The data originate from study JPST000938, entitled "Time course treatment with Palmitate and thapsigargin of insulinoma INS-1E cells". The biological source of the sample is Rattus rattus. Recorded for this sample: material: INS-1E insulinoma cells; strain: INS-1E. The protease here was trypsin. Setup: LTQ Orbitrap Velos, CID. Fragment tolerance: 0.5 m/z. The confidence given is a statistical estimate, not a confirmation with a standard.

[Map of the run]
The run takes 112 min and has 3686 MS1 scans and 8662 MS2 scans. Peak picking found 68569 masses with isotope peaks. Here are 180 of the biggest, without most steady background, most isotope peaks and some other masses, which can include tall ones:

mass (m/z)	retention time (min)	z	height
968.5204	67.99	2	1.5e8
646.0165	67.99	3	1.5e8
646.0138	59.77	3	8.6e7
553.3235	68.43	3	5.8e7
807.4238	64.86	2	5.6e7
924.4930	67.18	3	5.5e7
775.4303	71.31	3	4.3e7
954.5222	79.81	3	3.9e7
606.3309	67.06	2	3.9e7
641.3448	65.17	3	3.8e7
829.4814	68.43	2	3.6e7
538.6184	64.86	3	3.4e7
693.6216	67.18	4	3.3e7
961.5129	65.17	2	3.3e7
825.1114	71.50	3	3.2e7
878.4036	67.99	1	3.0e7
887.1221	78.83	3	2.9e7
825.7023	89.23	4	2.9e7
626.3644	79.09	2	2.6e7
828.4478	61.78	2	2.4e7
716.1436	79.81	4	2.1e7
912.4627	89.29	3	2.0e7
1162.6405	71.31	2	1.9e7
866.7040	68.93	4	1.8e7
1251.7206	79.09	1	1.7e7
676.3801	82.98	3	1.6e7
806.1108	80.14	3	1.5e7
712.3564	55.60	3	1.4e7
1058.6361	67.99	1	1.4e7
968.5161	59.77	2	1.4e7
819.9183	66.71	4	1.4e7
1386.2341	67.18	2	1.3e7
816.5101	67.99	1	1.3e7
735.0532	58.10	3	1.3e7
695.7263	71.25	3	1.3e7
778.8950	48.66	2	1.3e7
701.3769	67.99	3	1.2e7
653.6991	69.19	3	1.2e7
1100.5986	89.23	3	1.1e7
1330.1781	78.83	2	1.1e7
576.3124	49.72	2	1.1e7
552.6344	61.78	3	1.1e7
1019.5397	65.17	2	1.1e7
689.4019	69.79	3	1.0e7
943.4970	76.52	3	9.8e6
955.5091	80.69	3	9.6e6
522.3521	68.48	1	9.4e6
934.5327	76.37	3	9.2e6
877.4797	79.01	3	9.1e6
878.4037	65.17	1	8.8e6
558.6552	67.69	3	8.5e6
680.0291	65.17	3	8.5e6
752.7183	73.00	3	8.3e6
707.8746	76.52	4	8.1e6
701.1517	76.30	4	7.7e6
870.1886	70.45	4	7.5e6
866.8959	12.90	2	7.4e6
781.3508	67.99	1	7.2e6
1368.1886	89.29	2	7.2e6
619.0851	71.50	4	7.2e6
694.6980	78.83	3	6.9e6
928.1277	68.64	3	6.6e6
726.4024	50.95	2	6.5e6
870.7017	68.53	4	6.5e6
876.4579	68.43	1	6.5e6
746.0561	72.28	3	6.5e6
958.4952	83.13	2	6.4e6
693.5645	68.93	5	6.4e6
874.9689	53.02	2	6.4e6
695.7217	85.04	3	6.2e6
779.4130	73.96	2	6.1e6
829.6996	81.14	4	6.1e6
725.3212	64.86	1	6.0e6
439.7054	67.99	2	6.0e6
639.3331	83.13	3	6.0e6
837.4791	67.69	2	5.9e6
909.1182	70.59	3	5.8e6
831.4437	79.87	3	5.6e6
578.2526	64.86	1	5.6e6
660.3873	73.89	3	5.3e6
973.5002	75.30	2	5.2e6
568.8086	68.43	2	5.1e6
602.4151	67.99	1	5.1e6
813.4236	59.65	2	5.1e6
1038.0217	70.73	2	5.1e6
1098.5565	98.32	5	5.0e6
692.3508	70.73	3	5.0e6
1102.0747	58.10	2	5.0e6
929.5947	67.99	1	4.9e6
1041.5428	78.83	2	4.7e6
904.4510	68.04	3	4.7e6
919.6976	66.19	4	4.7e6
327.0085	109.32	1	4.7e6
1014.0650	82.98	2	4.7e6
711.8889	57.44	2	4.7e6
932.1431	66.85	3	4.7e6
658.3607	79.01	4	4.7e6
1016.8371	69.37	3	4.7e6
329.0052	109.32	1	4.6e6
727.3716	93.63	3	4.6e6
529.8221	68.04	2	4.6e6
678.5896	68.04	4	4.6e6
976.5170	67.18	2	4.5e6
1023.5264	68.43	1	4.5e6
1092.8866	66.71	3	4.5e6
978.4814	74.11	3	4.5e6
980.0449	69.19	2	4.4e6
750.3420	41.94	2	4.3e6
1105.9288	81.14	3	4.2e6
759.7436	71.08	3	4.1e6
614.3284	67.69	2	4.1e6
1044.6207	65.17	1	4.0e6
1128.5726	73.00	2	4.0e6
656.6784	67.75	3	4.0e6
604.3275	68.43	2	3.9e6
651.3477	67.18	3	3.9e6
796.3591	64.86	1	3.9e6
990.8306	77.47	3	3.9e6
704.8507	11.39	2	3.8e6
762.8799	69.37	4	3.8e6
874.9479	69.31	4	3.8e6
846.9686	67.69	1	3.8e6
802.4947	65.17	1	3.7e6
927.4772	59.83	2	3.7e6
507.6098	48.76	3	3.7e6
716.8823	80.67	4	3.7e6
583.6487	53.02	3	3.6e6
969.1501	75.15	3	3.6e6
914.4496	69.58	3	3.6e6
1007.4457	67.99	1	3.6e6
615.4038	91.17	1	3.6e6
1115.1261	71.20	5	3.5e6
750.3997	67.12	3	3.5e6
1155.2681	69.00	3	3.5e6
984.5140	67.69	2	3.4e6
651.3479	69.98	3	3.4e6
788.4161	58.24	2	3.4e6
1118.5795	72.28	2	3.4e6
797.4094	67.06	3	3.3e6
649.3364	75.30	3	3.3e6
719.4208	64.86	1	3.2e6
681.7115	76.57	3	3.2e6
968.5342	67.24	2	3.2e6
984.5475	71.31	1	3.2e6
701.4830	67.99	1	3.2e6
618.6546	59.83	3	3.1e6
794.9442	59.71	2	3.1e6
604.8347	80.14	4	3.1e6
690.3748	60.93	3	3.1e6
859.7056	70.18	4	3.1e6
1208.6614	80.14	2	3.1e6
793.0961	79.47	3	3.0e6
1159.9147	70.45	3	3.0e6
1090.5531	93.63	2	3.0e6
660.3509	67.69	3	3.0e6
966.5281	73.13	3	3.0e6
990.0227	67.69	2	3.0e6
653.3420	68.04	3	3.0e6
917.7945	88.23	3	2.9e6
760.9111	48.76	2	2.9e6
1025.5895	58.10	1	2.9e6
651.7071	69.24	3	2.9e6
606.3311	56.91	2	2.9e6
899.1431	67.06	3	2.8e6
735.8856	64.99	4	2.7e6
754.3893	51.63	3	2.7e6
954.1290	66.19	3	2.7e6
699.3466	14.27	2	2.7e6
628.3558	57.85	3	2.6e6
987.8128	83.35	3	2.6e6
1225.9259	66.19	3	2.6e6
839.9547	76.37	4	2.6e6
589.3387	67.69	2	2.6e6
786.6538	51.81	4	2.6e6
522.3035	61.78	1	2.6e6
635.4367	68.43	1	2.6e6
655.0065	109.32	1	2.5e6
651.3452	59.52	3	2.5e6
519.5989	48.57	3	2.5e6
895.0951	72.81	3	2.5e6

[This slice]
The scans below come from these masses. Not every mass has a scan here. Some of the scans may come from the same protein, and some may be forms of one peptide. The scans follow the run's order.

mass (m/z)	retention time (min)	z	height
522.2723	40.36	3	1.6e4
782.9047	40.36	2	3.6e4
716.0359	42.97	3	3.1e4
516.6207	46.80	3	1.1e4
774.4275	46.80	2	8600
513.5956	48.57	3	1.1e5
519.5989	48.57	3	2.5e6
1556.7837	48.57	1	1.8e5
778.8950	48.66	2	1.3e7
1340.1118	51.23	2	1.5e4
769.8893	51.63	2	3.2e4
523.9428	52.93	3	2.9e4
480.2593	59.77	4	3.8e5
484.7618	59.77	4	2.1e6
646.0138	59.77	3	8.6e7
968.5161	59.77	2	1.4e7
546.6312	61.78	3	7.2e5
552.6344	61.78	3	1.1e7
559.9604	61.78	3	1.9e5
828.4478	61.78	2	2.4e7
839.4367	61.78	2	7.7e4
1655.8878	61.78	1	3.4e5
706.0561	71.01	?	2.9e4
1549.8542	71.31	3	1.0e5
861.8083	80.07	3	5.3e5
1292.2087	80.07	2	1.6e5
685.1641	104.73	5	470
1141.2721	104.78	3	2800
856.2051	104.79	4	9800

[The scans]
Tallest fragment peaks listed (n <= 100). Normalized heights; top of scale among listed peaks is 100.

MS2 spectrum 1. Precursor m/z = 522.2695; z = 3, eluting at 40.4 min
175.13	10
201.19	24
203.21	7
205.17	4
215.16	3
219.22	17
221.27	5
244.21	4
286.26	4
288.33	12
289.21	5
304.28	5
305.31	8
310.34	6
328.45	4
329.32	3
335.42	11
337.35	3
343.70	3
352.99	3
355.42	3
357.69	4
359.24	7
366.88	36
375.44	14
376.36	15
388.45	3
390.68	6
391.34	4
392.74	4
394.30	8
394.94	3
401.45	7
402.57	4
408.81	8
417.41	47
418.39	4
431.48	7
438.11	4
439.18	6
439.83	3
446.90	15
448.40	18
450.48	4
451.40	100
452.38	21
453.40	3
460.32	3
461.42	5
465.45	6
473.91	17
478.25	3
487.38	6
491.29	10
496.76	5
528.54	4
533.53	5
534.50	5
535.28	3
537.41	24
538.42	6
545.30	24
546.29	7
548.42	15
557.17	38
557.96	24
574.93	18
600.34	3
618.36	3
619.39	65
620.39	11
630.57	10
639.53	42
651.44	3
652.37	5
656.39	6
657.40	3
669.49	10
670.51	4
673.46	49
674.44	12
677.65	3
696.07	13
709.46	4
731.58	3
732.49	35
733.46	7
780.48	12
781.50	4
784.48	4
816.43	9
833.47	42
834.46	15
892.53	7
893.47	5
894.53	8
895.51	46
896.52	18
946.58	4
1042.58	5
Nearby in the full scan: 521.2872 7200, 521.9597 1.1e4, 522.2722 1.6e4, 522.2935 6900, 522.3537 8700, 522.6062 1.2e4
Best hit: [+304.2054]-ADQLC[+57.0215]QQELR
Match probability: 90%
Close rivals: none found
Labelled peaks: 175.13 y(1), 288.33 y(2), 337.35 y(5)++, 366.88 b(4)++, 376.36 b(1), 417.41 y(6)++ or y(3), 446.90 b(5)++, 473.91 y(7)++, 491.29 b(2), 545.30 y(4), 546.29 y(4) isotope, 574.93 b(7)++, 619.39 b(3), 620.39 b(3) isotope, 630.57 b(8)-H2O++, 639.53 b(8)++, 673.46 y(5), 674.44 y(5) isotope, 696.07 b(9)++, 732.49 b(4), 733.46 b(4) isotope, 816.43 y(6)-NH3, 833.47 y(6), 834.46 y(6) isotope, 892.53 b(5), 893.47 b(5) isotope, 946.58 y(7)

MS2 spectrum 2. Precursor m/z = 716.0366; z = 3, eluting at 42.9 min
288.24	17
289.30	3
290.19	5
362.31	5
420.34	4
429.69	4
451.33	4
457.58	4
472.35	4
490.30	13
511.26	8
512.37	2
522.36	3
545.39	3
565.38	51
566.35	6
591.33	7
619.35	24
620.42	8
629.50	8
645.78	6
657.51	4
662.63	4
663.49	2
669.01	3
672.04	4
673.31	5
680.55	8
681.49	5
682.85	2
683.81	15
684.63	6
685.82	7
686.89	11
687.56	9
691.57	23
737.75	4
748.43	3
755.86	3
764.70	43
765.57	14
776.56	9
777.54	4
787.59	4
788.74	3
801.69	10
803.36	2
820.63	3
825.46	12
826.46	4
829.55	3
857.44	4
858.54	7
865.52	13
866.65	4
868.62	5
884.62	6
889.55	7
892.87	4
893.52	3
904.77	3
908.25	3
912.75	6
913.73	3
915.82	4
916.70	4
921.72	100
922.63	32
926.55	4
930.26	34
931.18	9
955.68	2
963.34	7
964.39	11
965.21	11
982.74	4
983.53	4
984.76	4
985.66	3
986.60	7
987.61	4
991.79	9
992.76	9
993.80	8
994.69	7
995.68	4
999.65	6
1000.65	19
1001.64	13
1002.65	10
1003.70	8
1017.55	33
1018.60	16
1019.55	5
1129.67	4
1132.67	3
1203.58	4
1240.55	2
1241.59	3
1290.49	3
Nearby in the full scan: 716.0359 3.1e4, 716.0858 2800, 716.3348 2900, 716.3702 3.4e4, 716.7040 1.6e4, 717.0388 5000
Against scan 1, this peptide measures about 581.30 Da heavier. Recurring here: scan 1's y(2), y(4) and y(5). Moved by the same mass, divided by the ion's charge: that scan's b(7)++ to 865.52 (b(13)++ here), b(8)++ to 930.26 (b(14)++ here), y(7)++ to 764.70 (y(13)++ here).
Best hit: [+304.2054]-GQEPARADQLCQQELR
Match probability: 99%
Close rivals: none found
Labelled peaks: 288.24 y(2), 362.31 b(1), 490.30 b(2), 545.39 y(4), 565.38 b(8)++, 591.33 a(3), 619.35 b(3), 620.42 b(3) isotope, 673.31 y(5), 680.55 y(11)++, 764.70 y(13)++, 776.56 y(6), 777.54 y(6) isotope, 801.69 b(12)++, 865.52 b(13)++, 889.55 y(7), 930.26 b(14)++, 1017.55 y(8), 1018.60 y(8) isotope, 1129.67 b(8), 1132.67 y(9), 1203.58 y(10)

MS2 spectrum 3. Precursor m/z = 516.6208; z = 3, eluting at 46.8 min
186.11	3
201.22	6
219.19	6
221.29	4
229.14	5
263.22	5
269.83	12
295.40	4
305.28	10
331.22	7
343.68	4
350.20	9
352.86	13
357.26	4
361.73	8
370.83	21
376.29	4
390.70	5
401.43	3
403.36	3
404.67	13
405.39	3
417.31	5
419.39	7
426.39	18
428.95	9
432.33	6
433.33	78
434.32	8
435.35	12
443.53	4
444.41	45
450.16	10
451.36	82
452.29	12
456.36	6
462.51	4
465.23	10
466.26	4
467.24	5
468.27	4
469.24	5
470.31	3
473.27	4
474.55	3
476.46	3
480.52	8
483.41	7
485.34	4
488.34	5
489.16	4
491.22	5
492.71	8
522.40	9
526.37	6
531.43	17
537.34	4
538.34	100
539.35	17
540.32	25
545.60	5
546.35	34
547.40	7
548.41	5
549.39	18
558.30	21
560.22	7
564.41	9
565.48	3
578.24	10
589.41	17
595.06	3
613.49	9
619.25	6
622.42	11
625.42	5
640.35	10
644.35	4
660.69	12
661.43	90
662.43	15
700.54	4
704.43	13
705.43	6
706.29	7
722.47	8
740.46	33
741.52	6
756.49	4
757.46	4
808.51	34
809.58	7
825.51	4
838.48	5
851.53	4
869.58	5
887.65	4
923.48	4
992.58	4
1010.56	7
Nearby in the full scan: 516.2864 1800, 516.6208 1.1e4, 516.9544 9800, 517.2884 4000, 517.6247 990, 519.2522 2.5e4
Best hit: [+304.2054]-QLDFN[+0.9840]SSK[+304.2054]
Match probability: 99%
Close rivals: none found
Labelled peaks: 269.83 y(2)++, 361.73 y(4)-H2O++, 370.83 y(4)++, 404.67 b(4)++, 433.33 b(1), 435.35 y(5)-H2O++, 444.41 y(5)++, 451.36 y(1), 452.29 y(1) isotope, 538.34 y(2), 539.35 y(2) isotope, 540.32 b(7)-H2O++, 546.35 b(2), 547.40 b(2) isotope, 549.39 b(7)++ or y(7)-H2O++, 558.30 y(7)++, 625.42 y(3), 661.43 b(3), 662.43 b(3) isotope, 722.47 y(4)-H2O, 740.46 y(4), 741.52 y(4) isotope, 808.51 b(4), 809.58 b(4) isotope, 923.48 b(5), 992.58 b(6)-H2O, 1010.56 b(6)

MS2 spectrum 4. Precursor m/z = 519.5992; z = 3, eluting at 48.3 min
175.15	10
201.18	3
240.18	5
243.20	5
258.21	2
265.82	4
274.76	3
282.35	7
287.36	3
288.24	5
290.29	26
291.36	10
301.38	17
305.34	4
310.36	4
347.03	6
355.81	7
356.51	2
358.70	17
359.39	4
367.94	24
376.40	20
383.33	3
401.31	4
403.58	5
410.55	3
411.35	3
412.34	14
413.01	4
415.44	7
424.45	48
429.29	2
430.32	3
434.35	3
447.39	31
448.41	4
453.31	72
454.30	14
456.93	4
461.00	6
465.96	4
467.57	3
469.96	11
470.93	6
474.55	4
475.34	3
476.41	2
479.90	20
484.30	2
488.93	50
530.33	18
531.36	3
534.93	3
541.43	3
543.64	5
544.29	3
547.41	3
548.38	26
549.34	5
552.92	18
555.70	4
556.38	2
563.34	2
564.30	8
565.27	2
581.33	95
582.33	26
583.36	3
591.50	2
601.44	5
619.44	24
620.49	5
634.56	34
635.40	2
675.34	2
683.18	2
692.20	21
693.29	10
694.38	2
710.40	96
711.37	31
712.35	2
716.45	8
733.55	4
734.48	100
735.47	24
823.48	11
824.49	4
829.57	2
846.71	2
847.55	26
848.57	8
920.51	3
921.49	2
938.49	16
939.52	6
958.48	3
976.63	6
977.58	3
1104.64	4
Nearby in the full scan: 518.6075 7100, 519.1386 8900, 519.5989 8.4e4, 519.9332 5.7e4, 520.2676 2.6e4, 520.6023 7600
Best hit: [+304.2054]-AATADLEQYDR
Match probability: 99%
Close rivals: none found
Labelled peaks: 175.15 y(1), 290.29 y(2), 355.81 y(5)++, 358.70 b(5)-H2O++, 367.94 b(5)++, 376.40 b(1), 412.34 y(6)++, 424.45 b(6)++, 447.39 b(2), 448.41 b(2) isotope, 453.31 y(3), 454.30 y(3) isotope, 469.96 y(7)++, 479.90 b(7)-H2O++, 488.93 b(7)++, 530.33 b(3)-H2O, 531.36 b(3)-H2O isotope, 548.38 b(3), 549.34 b(3) isotope, 552.92 b(8)++, 563.34 y(4)-H2O, 564.30 y(4)-NH3, 565.27 y(4)-NH3 isotope, 581.33 y(4), 582.33 y(4) isotope, 601.44 b(4)-H2O, 619.44 b(4), 620.49 b(4) isotope, 634.56 b(9)++, 692.20 b(10)++, 710.40 y(5), 711.37 y(5) isotope, 716.45 b(5)-H2O, 734.48 b(5), 735.47 b(5) isotope, 823.48 y(6), 824.49 y(6) isotope, 829.57 b(6)-H2O, 847.55 b(6), 848.57 b(6) isotope, 938.49 y(7), 939.52 y(7) isotope, 976.63 b(7), 977.58 b(7) isotope, 1104.64 b(8)

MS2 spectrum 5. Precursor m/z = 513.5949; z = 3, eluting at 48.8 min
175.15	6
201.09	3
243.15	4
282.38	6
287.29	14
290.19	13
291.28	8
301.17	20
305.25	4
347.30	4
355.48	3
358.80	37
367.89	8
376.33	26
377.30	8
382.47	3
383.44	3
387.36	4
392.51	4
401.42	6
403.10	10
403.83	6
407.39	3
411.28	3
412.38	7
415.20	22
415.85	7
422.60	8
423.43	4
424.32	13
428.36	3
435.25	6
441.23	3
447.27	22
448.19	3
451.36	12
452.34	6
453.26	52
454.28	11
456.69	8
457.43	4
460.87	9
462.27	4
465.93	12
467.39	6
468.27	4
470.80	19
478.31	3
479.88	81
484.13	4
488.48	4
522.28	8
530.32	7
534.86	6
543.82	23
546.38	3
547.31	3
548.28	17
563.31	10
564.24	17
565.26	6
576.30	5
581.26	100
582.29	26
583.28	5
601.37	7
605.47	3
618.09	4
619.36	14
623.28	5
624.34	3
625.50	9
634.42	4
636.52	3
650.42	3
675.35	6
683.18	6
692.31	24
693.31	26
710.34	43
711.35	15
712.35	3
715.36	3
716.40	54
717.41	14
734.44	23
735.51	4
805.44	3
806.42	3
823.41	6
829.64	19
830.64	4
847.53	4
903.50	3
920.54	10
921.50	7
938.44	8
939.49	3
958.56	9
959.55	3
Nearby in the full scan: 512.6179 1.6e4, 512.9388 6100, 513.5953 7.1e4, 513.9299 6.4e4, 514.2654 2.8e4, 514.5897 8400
Best hit: [+304.2054]-AAT[-18.0106]ADLEQYDR
Match probability: 50%
Close rivals: [+304.2054]-AATAD[-18.0106]LEQYDR, 40%; another sequence or form, 10%
These differ only in where the modification sits.
Labelled peaks (top candidate): 175.15 y(1), 290.19 y(2), 358.80 b(5)++, 376.33 b(1), 377.30 b(1) isotope, 415.20 b(6)++, 435.25 y(3)-H2O, 447.27 b(2), 448.19 b(2) isotope, 453.26 y(3), 454.28 y(3) isotope, 460.87 y(7)-H2O++, 470.80 b(7)-H2O++, 479.88 b(7)++, 530.32 b(3), 543.82 b(8)++, 563.31 y(4)-H2O, 564.24 y(4)-NH3, 565.26 y(4)-NH3 isotope, 581.26 y(4), 601.37 b(4), 625.50 b(9)++, 692.31 y(5)-H2O, 693.31 y(5)-NH3, 710.34 y(5), 711.35 y(5) isotope, 716.40 b(5), 717.41 b(5) isotope, 823.41 y(6), 829.64 b(6), 830.64 b(6) isotope, 938.44 y(7), 939.49 y(7) isotope, 958.56 b(7), 959.55 b(7) isotope

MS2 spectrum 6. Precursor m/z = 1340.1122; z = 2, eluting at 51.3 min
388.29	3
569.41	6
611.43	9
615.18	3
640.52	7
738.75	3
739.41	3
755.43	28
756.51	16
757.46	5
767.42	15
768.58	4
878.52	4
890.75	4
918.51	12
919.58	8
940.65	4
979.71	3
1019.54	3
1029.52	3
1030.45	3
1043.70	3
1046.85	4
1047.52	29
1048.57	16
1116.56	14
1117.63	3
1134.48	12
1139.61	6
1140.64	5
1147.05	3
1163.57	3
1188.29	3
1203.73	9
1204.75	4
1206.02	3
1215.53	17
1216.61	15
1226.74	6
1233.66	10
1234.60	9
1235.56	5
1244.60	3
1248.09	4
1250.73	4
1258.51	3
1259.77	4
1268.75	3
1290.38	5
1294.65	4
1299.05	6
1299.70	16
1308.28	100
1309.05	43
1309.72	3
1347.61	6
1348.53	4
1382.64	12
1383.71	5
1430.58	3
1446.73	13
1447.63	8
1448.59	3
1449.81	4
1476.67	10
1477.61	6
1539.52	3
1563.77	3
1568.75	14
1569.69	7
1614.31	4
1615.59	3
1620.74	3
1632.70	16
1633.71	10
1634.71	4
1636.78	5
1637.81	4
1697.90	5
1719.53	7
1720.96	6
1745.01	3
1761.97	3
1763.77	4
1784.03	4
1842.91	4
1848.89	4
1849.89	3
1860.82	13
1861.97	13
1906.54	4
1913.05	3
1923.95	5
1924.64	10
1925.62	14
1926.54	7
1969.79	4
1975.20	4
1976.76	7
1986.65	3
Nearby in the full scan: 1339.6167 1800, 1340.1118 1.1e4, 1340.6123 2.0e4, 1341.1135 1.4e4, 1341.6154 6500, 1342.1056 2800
Best hit: [+304.2054]-TYADYESVNEC[+57.0215]M[+15.9949]EGVC[+57.0215]K[+304.2054]
Match probability: 99%
Close rivals: none found
Labelled peaks: 569.41 b(2), 611.43 y(2), 640.52 b(3), 755.43 b(4), 756.51 b(4) isotope, 767.42 y(4), 768.58 y(4) isotope, 878.52 y(5)-H2O, 918.51 b(5), 919.58 b(5) isotope, 1019.54 a(6), 1029.52 b(6)-H2O, 1047.52 b(6), 1048.57 b(6) isotope, 1116.56 b(7)-H2O, 1117.63 b(7)-H2O isotope, 1134.48 b(7), 1203.73 y(7), 1204.75 y(7) isotope, 1215.53 b(8)-H2O, 1216.61 b(8)-H2O isotope, 1233.66 b(8), 1234.60 b(8) isotope, 1347.61 b(9), 1348.53 b(9) isotope, 1446.73 y(9), 1447.63 y(9) isotope, 1476.67 b(10), 1477.61 b(10) isotope, 1632.70 y(11), 1633.71 y(11) isotope, 1636.78 b(11), 1637.81 b(11) isotope, 1969.79 b(14)

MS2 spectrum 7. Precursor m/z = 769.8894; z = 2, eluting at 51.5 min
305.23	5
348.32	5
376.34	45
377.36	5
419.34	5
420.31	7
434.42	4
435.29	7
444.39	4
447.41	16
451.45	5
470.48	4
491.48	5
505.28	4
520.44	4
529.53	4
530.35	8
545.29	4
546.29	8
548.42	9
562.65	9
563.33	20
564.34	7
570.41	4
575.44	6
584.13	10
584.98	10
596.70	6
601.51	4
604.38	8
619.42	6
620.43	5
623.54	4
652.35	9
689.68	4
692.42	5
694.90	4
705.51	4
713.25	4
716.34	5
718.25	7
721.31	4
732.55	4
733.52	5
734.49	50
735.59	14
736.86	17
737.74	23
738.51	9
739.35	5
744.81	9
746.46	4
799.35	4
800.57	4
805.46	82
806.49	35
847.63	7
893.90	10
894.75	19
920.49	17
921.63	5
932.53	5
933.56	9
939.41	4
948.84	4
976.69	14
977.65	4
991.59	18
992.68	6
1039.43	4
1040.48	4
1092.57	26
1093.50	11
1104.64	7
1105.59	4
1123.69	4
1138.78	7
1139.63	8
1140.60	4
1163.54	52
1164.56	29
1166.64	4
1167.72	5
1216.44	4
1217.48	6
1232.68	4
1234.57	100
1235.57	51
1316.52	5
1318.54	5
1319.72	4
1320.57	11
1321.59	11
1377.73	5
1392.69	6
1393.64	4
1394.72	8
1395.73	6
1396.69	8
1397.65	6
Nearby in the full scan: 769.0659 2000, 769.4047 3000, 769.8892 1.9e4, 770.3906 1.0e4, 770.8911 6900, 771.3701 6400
Compared with scan 4, this peptide measures about 18.01 Da lighter. The peaks in common include scan 4's b(1), b(2), b(3), b(4), b(5), b(6), b(7) and b(8). Moved by the same mass: that scan's y(3) to 435.29, y(4) to 563.33, y(5) to 692.42, y(6) to 805.46, y(7) to 920.49.
Best hit: [+304.2054]-AATADLEQYD[-18.0106]R
Match probability: 80%
Close rivals: another sequence or form, 20%
Labelled peaks: 348.32 a(1), 376.34 b(1), 377.36 b(1) isotope, 419.34 a(2), 435.29 y(3), 447.41 b(2), 520.44 a(3), 530.35 b(3)-H2O, 545.29 y(4)-H2O, 546.29 y(4)-NH3, 548.42 b(3), 563.33 y(4), 564.34 y(4) isotope, 601.51 b(4)-H2O, 619.42 b(4), 692.42 y(5), 734.49 b(5), 735.59 b(5) isotope, 805.46 y(6), 806.49 y(6) isotope, 847.63 b(6), 920.49 y(7), 921.63 y(7) isotope, 976.69 b(7), 977.65 b(7) isotope, 991.59 y(8), 992.68 y(8) isotope, 1092.57 y(9), 1093.50 y(9) isotope, 1104.64 b(8), 1105.59 b(8) isotope, 1163.54 y(10), 1164.56 y(10) isotope

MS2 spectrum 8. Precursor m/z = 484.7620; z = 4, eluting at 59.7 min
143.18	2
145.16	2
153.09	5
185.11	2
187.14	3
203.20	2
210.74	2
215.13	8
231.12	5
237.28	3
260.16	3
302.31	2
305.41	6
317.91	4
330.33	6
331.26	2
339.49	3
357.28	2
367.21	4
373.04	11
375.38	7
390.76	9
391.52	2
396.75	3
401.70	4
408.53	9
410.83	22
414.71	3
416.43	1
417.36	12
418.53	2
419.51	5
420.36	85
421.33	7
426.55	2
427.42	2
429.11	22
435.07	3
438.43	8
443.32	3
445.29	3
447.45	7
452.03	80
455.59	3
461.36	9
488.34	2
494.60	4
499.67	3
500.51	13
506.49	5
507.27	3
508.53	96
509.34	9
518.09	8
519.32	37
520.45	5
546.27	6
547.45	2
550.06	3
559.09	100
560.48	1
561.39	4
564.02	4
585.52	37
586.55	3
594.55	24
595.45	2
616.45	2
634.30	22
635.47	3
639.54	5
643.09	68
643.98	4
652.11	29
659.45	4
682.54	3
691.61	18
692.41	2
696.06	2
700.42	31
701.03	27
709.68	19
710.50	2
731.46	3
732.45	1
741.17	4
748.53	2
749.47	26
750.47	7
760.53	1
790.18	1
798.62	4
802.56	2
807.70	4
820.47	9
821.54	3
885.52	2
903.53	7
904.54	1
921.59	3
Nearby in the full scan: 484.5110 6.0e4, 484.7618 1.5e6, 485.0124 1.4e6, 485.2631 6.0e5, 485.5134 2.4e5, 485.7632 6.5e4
Best hit: [+304.2054]-DVDDATLSRLELER
Match probability: 99%
Close rivals: none found
Labelled peaks: 373.04 y(9)+++, 408.53 y(6)++, 410.83 b(5)++, 417.36 y(3), 418.53 y(3) isotope, 420.36 b(1), 421.33 b(1) isotope, 452.03 y(7)++, 461.36 b(6)++, 508.53 y(8)++, 519.32 b(2), 520.45 b(2) isotope, 546.27 y(4), 547.45 y(4) isotope, 559.09 y(9)++, 561.39 b(8)++, 585.52 y(10)-H2O++, 594.55 y(10)++, 634.30 b(3), 635.47 b(3) isotope, 639.54 b(9)++, 643.09 y(11)-H2O++, 652.11 y(11)++, 659.45 y(5), 696.06 b(10)++, 700.42 y(12)-H2O++, 709.68 y(12)++, 731.46 b(4)-H2O, 732.45 b(4)-H2O isotope, 749.47 b(4), 750.47 b(4) isotope, 820.47 b(5), 821.54 b(5) isotope, 903.53 b(6)-H2O, 904.54 b(6)-H2O isotope, 921.59 b(6)

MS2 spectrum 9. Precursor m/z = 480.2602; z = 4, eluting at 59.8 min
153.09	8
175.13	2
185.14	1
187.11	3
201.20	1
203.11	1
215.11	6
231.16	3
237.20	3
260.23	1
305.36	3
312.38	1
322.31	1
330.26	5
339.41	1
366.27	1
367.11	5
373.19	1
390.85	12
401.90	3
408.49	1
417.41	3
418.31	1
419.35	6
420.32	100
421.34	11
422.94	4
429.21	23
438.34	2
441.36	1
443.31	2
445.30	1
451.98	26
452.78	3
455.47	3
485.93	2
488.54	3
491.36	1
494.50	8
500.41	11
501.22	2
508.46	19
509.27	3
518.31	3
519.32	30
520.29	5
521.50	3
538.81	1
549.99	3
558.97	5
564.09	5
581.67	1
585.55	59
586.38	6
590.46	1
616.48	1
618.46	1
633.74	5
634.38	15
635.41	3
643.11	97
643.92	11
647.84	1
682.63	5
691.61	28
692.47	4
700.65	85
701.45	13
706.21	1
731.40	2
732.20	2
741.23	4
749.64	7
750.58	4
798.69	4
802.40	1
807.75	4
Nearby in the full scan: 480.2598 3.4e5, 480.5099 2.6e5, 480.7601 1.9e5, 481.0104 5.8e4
Relative to scan 8, this peptide measures about 18.01 Da lighter. The peaks in common include that scan's b(1), b(2), b(3), y(3), y(7)++, y(8)++ and y(9)++. Moved by the same mass, divided by the ion's charge: that scan's y(11)++ to 643.11, y(12)++ to 700.65.
Best hit: [+304.2054]-DVDD[-18.0106]ATLSRLELER
Match probability: 70%
Close rivals: [+304.2054]-DVD[-18.0106]DATLSRLELER, 10%; [+304.2054]-DVDDAT[-18.0106]LSRLELER, 5%; another sequence or form, 15%
These differ only in where the modification sits.
Labelled peaks (top candidate): 390.85 y(10)-H2O+++, 417.41 y(3), 420.32 b(1), 421.34 b(1) isotope, 429.21 y(11)+++, 451.98 y(7)++, 508.46 y(8)++, 519.32 b(2), 520.29 b(2) isotope, 558.97 y(9)++, 585.55 y(10)-H2O++, 634.38 b(3), 635.41 b(3) isotope, 643.11 y(11)++, 691.61 y(12)-H2O++, 700.65 y(12)++

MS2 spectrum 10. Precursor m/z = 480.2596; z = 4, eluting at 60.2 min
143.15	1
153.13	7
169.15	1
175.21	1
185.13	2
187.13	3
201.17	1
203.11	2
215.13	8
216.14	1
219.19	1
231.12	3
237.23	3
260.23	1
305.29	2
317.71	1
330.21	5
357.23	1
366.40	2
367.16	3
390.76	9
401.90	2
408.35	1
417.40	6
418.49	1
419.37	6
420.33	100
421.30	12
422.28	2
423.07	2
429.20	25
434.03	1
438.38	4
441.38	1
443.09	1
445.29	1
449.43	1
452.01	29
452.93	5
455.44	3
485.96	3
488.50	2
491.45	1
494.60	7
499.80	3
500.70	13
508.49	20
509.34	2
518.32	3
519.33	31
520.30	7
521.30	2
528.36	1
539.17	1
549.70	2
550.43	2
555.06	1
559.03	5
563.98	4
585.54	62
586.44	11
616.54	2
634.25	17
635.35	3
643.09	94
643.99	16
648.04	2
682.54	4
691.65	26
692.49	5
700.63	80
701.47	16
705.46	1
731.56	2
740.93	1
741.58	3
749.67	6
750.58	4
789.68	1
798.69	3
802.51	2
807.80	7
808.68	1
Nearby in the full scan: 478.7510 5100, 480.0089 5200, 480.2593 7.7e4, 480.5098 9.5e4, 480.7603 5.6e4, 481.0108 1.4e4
Compared with scan 8, the neutral mass is about 18.01 Da lighter. Recurring here: that scan's b(1), b(2), b(3), y(3), y(7)++, y(8)++ and y(9)++. Shifted by that mass, divided by the ion's charge: scan 8's y(11)++ to 643.09, y(12)++ to 700.63.
Best hit: [+304.2054]-DVDD[-18.0106]ATLSRLELER
Match probability: 65%
Close rivals: [+304.2054]-DVDDAT[-18.0106]LSRLELER, 20%; another sequence or form, 15%
These differ only in where the modification sits.
Labelled peaks (top candidate): 390.76 y(10)-H2O+++, 417.40 y(3), 418.49 y(3) isotope, 420.33 b(1), 421.30 b(1) isotope, 429.20 y(11)+++, 452.01 y(7)++, 500.70 y(13)+++, 508.49 y(8)++, 519.33 b(2), 520.30 b(2) isotope, 559.03 y(9)++, 585.54 y(10)-H2O++, 634.25 b(3), 635.35 b(3) isotope, 643.09 y(11)++, 691.65 y(12)-H2O++, 700.63 y(12)++

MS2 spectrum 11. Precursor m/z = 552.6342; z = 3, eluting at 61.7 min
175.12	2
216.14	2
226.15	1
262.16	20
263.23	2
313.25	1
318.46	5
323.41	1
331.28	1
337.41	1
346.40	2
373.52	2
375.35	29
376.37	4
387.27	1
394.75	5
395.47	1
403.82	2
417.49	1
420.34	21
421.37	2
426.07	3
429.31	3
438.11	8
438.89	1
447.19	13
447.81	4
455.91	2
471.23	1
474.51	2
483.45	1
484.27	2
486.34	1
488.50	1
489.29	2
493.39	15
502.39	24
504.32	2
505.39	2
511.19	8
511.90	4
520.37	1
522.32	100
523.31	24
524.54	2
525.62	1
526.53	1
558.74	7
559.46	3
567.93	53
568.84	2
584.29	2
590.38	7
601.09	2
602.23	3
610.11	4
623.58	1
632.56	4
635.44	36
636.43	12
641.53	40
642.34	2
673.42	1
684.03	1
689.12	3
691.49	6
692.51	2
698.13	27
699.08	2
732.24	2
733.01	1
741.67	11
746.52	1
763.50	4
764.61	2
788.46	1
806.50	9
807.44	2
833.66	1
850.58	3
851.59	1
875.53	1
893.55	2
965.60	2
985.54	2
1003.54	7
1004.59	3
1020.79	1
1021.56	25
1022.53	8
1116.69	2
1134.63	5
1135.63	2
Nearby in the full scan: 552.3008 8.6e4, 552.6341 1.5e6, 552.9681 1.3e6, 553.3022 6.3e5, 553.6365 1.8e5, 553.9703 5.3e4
Best hit: [+304.2054]-DLGTDSQIFISR
Match probability: 99%
Close rivals: none found
Labelled peaks: 175.12 y(1), 262.16 y(2), 318.46 y(5)++, 375.35 y(3), 376.37 y(3) isotope, 420.34 b(1), 421.37 b(1) isotope, 426.07 y(7)++, 447.19 b(6)++, 502.39 b(7)-H2O++, 511.19 b(7)++, 522.32 y(4), 523.31 y(4) isotope, 567.93 b(8)++, 590.38 b(3), 632.56 b(9)-H2O++, 635.44 y(5), 636.43 y(5) isotope, 641.53 b(9)++, 691.49 b(4), 692.51 b(4) isotope, 698.13 b(10)++, 741.67 b(11)++, 763.50 y(6), 764.61 y(6) isotope, 806.50 b(5), 807.44 b(5) isotope, 850.58 y(7), 851.59 y(7) isotope, 1003.54 b(7)-H2O, 1021.56 b(7), 1022.53 b(7) isotope, 1134.63 b(8), 1135.63 b(8) isotope

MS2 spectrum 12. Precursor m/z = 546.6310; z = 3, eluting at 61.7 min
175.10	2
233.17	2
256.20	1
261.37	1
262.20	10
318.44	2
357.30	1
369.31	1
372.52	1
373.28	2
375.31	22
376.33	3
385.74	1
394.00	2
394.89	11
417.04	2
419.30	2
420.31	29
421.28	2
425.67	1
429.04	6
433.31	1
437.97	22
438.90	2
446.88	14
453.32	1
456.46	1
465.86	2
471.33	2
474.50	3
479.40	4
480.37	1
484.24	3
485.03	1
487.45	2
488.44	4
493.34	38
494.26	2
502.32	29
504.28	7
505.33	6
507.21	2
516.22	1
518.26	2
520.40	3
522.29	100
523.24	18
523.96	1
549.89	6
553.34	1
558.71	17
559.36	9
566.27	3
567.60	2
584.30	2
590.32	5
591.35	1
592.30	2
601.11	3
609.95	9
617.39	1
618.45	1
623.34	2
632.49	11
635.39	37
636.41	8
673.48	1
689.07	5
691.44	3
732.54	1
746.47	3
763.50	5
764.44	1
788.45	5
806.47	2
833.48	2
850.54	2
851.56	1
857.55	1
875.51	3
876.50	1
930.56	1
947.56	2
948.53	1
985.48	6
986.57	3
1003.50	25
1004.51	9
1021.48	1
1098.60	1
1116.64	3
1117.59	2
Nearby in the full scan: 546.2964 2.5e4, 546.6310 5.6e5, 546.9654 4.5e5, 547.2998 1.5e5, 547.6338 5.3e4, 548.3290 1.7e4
Against scan 11, the neutral mass is about 18.01 Da lighter. The peaks in common include scan 11's b(4), y(1), y(2), y(3), y(4), y(5), y(6) and y(7). Moved by the same mass, divided by the ion's charge: that scan's b(5) to 788.45, b(7) to 1003.50, b(7)++ to 502.32, b(8) to 1116.64, b(8)++ to 558.71.
Best hit: [+304.2054]-DLGTD[-18.0106]SQIFISR
Match probability: 80%
Close rivals: [+304.2054]-DLGT[-18.0106]DSQIFISR, 10%
These differ only in where the modification sits.
Labelled peaks (top candidate): 175.10 y(1), 262.20 y(2), 373.28 y(6)-H2O++, 375.31 y(3), 376.33 y(3) isotope, 394.89 b(5)++, 420.31 b(1), 421.28 b(1) isotope, 474.50 y(8)++, 493.34 b(7)-H2O++, 502.32 b(7)++, 504.28 y(4)-H2O, 522.29 y(4), 523.24 y(4) isotope, 549.89 b(8)-H2O++, 558.71 b(8)++, 590.32 b(3), 591.35 b(3) isotope, 609.95 y(11)++, 632.49 b(9)++, 635.39 y(5), 636.41 y(5) isotope, 689.07 b(10)++, 691.44 b(4), 746.47 y(6)-NH3, 763.50 y(6), 764.44 y(6) isotope, 788.45 b(5), 850.54 y(7), 851.56 y(7) isotope, 875.51 b(6), 876.50 b(6) isotope, 947.56 y(8), 948.53 y(8) isotope, 985.48 b(7)-H2O, 986.57 b(7)-H2O isotope, 1003.50 b(7), 1004.51 b(7) isotope, 1116.64 b(8), 1117.59 b(8) isotope

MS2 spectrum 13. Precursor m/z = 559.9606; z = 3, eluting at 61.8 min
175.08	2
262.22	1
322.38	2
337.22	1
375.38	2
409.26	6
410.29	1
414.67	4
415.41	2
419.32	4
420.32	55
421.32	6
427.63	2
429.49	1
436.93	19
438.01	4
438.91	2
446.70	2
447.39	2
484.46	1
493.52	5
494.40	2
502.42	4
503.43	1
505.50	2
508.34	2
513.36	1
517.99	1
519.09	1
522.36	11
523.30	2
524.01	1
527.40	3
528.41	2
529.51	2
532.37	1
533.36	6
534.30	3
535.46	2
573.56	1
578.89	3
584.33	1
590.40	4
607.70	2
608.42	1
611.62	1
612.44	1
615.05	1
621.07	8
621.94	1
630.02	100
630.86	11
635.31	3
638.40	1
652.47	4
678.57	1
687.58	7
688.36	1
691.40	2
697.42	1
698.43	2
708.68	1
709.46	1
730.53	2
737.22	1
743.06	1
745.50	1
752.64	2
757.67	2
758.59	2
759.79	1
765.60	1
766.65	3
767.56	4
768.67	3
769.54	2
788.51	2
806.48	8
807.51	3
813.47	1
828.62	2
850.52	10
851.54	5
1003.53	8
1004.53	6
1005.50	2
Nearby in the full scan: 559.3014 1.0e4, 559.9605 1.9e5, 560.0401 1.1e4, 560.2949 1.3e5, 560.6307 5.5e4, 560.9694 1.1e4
Relative to scan 11, this peptide measures about 21.98 Da heavier. The peaks in common include that scan's b(1), b(3), y(4), y(5) and y(7). Moved by the same mass, divided by the ion's charge: that scan's b(8)++ to 578.89, b(9)++ to 652.47, b(11)++ to 752.64.
Best hit: [+304.2054]-DLGTDSQIFISR with a sodium ion in place of a proton (+21.982 Da) (unlocalised)
Match probability: 90%
Close rivals: none found
Labelled peaks: 420.32 b(1), 421.32 b(1) isotope, 522.36 y(4), 523.30 y(4) isotope, 533.36 b(2), 534.30 b(2) isotope, 578.89 b(8)++, 590.40 b(3), 630.02 y(11)++, 635.31 y(5), 652.47 b(9)++, 752.64 b(11)++, 850.52 y(7), 851.54 y(7) isotope

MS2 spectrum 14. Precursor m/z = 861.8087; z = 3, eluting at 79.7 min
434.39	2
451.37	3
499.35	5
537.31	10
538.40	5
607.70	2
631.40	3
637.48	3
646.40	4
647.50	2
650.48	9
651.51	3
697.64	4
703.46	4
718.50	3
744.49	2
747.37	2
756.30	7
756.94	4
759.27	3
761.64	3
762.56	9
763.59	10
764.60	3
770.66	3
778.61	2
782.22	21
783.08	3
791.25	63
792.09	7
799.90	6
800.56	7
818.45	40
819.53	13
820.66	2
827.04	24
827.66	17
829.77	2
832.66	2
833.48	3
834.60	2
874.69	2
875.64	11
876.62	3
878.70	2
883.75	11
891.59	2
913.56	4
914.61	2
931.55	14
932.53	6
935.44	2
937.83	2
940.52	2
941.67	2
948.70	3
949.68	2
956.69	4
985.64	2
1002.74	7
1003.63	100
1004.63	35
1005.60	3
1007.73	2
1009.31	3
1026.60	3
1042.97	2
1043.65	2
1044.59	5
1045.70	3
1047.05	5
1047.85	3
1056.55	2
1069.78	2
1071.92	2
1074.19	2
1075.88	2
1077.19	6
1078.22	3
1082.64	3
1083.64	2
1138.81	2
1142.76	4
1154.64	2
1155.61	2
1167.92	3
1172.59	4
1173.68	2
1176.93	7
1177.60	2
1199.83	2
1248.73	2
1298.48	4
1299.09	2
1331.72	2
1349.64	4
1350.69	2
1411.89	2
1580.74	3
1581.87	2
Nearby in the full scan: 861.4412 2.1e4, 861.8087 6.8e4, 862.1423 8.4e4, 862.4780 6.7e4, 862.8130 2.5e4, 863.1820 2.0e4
Best hit: [+304.2054]-EQSLLQPPTLQLLN[+0.9840]GM[+15.9949]GPLGR
Match probability: 98%
Close rivals: none found
Labelled peaks: 499.35 y(5), 631.40 b(3)-H2O, 646.40 y(6), 647.50 y(6) isotope, 703.46 y(7), 744.49 b(4)-H2O, 762.56 b(4), 770.66 b(11)++, 782.22 y(15)-H2O++, 791.25 y(15)++, 818.45 y(8), 819.53 y(8) isotope, 827.04 b(12)++, 875.64 b(5), 876.62 b(5) isotope, 883.75 b(13)++, 913.56 y(9)-H2O, 914.61 y(9)-H2O isotope, 931.55 y(9), 932.53 y(9) isotope, 1003.63 b(6), 1004.63 b(6) isotope, 1044.59 y(10), 1045.70 y(10) isotope, 1075.88 y(20)++, 1082.64 b(7)-H2O, 1083.64 b(7)-H2O isotope, 1172.59 y(11), 1173.68 y(11) isotope, 1411.89 b(10)

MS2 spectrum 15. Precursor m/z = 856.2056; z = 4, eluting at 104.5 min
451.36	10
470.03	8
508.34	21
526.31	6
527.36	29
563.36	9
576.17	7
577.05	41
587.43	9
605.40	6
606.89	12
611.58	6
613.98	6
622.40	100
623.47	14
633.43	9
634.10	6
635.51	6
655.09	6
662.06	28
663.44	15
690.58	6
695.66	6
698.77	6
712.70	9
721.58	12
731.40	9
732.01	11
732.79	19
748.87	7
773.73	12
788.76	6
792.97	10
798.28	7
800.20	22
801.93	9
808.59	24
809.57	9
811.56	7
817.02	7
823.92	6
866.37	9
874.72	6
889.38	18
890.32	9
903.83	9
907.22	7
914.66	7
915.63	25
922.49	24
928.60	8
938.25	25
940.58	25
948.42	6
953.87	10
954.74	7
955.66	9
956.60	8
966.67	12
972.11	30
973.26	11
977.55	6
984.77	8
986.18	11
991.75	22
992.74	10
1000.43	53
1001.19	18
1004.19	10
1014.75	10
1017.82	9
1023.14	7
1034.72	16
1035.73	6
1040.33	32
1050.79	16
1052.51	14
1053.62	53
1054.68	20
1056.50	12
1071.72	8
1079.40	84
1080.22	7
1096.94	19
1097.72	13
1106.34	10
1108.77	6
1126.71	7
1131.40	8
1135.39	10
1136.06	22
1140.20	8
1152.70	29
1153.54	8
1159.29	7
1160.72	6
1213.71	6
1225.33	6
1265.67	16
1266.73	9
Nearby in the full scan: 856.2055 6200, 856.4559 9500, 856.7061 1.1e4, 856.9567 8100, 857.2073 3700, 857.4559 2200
Best hit: [+304.2054]-EEYDVIVLGTGLTEC[+57.0215]ILSGIM[+15.9949]SVNGK[+304.2054]
Match probability: 99%
Close rivals: none found
Labelled peaks: 451.36 y(1), 508.34 y(2), 563.36 b(2), 577.05 b(7)++, 605.40 y(3)-NH3, 606.89 y(9)++, 622.40 y(3), 623.47 y(3) isotope, 663.44 y(10)++, 721.58 y(4), 808.59 y(5), 809.57 y(5) isotope, 922.49 b(5)-H2O, 940.58 b(5), 955.66 y(6), 1000.43 y(16)++, 1040.33 b(16)-H2O++, 1050.79 y(17)++, 1053.62 b(6), 1054.68 b(6) isotope, 1079.40 y(18)++, 1140.20 b(18)-H2O++, 1152.70 b(7), 1153.54 b(7) isotope, 1265.67 b(8), 1266.73 b(8) isotope

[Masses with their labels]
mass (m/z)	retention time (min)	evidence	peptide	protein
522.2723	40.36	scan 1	[+304.2054]-ADQLC[+57.0215]QQELR	Prph
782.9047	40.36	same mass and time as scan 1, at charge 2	[+304.2054]-ADQLC[+57.0215]QQELR	Prph
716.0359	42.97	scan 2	[+304.2054]-GQEPARADQLCQQELR	Prph
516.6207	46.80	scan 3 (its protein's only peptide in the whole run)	[+304.2054]-QLDFN[+0.9840]SSK[+304.2054]	Copa (rests on one peptide)
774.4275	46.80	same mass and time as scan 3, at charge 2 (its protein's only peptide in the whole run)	[+304.2054]-QLDFN[+0.9840]SSK[+304.2054]	Copa (rests on one peptide)
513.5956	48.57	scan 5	[+304.2054]-AAT[-18.0106]ADLEQYDR (site uncertain)	Nucb2
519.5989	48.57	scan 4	[+304.2054]-AATADLEQYDR	Nucb2
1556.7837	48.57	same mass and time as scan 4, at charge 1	[+304.2054]-AATADLEQYDR	Nucb2
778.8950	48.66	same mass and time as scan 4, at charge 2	[+304.2054]-AATADLEQYDR	Nucb2
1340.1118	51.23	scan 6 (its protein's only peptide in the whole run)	[+304.2054]-TYADYESVNEC[+57.0215]M[+15.9949]EGVC[+57.0215]K[+304.2054]	Erh (rests on one peptide)
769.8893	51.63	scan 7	[+304.2054]-AATADLEQYD[-18.0106]R (uncertain)	Nucb2, if the peptide is right
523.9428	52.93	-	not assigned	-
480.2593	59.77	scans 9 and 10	[+304.2054]-DVDD[-18.0106]ATLSRLELER (site uncertain)	Prph
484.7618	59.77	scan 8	[+304.2054]-DVDDATLSRLELER	Prph
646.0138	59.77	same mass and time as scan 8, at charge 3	[+304.2054]-DVDDATLSRLELER	Prph
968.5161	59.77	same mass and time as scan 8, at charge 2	[+304.2054]-DVDDATLSRLELER	Prph
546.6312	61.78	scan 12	[+304.2054]-DLGTD[-18.0106]SQIFISR (site uncertain)	Gdi2
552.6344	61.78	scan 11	[+304.2054]-DLGTDSQIFISR	Gdi2
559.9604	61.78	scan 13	[+304.2054]-DLGTDSQIFISR with a sodium ion in place of a proton (+21.982 Da); the site is not settled	Gdi2
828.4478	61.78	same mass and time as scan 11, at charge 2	[+304.2054]-DLGTDSQIFISR	Gdi2
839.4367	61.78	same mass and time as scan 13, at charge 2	[+304.2054]-DLGTDSQIFISR plus a sodium ion in place of a proton (+21.982 Da), site not determined	Gdi2
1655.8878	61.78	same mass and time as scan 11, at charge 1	[+304.2054]-DLGTDSQIFISR	Gdi2
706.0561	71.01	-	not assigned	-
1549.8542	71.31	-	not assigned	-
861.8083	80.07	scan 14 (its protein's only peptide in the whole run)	[+304.2054]-EQSLLQPPTLQLLN[+0.9840]GM[+15.9949]GPLGR	Sik3 (rests on one peptide)
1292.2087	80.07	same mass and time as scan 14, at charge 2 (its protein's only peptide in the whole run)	[+304.2054]-EQSLLQPPTLQLLN[+0.9840]GM[+15.9949]GPLGR	Sik3 (rests on one peptide)
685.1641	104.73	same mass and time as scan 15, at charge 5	[+304.2054]-EEYDVIVLGTGLTEC[+57.0215]ILSGIM[+15.9949]SVNGK[+304.2054]	Gdi2 (or a close relative)
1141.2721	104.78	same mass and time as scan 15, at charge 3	[+304.2054]-EEYDVIVLGTGLTEC[+57.0215]ILSGIM[+15.9949]SVNGK[+304.2054]	Gdi2 (or a close relative)
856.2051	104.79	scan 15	[+304.2054]-EEYDVIVLGTGLTEC[+57.0215]ILSGIM[+15.9949]SVNGK[+304.2054]	Gdi2 (or a close relative)

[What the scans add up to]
- Scans 1, 2, 8 and 9: 3 peptides of Peripherin (Prph, P21807, Rattus norvegicus). These scans cover residues 131-146 and 200-213 of its 468 residues. Scan 10 may belong here too.
- Scans 11, 12, 13 and 15: 2 peptides of Rab GDP dissociation inhibitor beta (Gdi2, P50399, Rattus norvegicus). These scans cover residues 3-28 and 391-402 of its 445 residues. 1 of the peptides could also come from a close relative.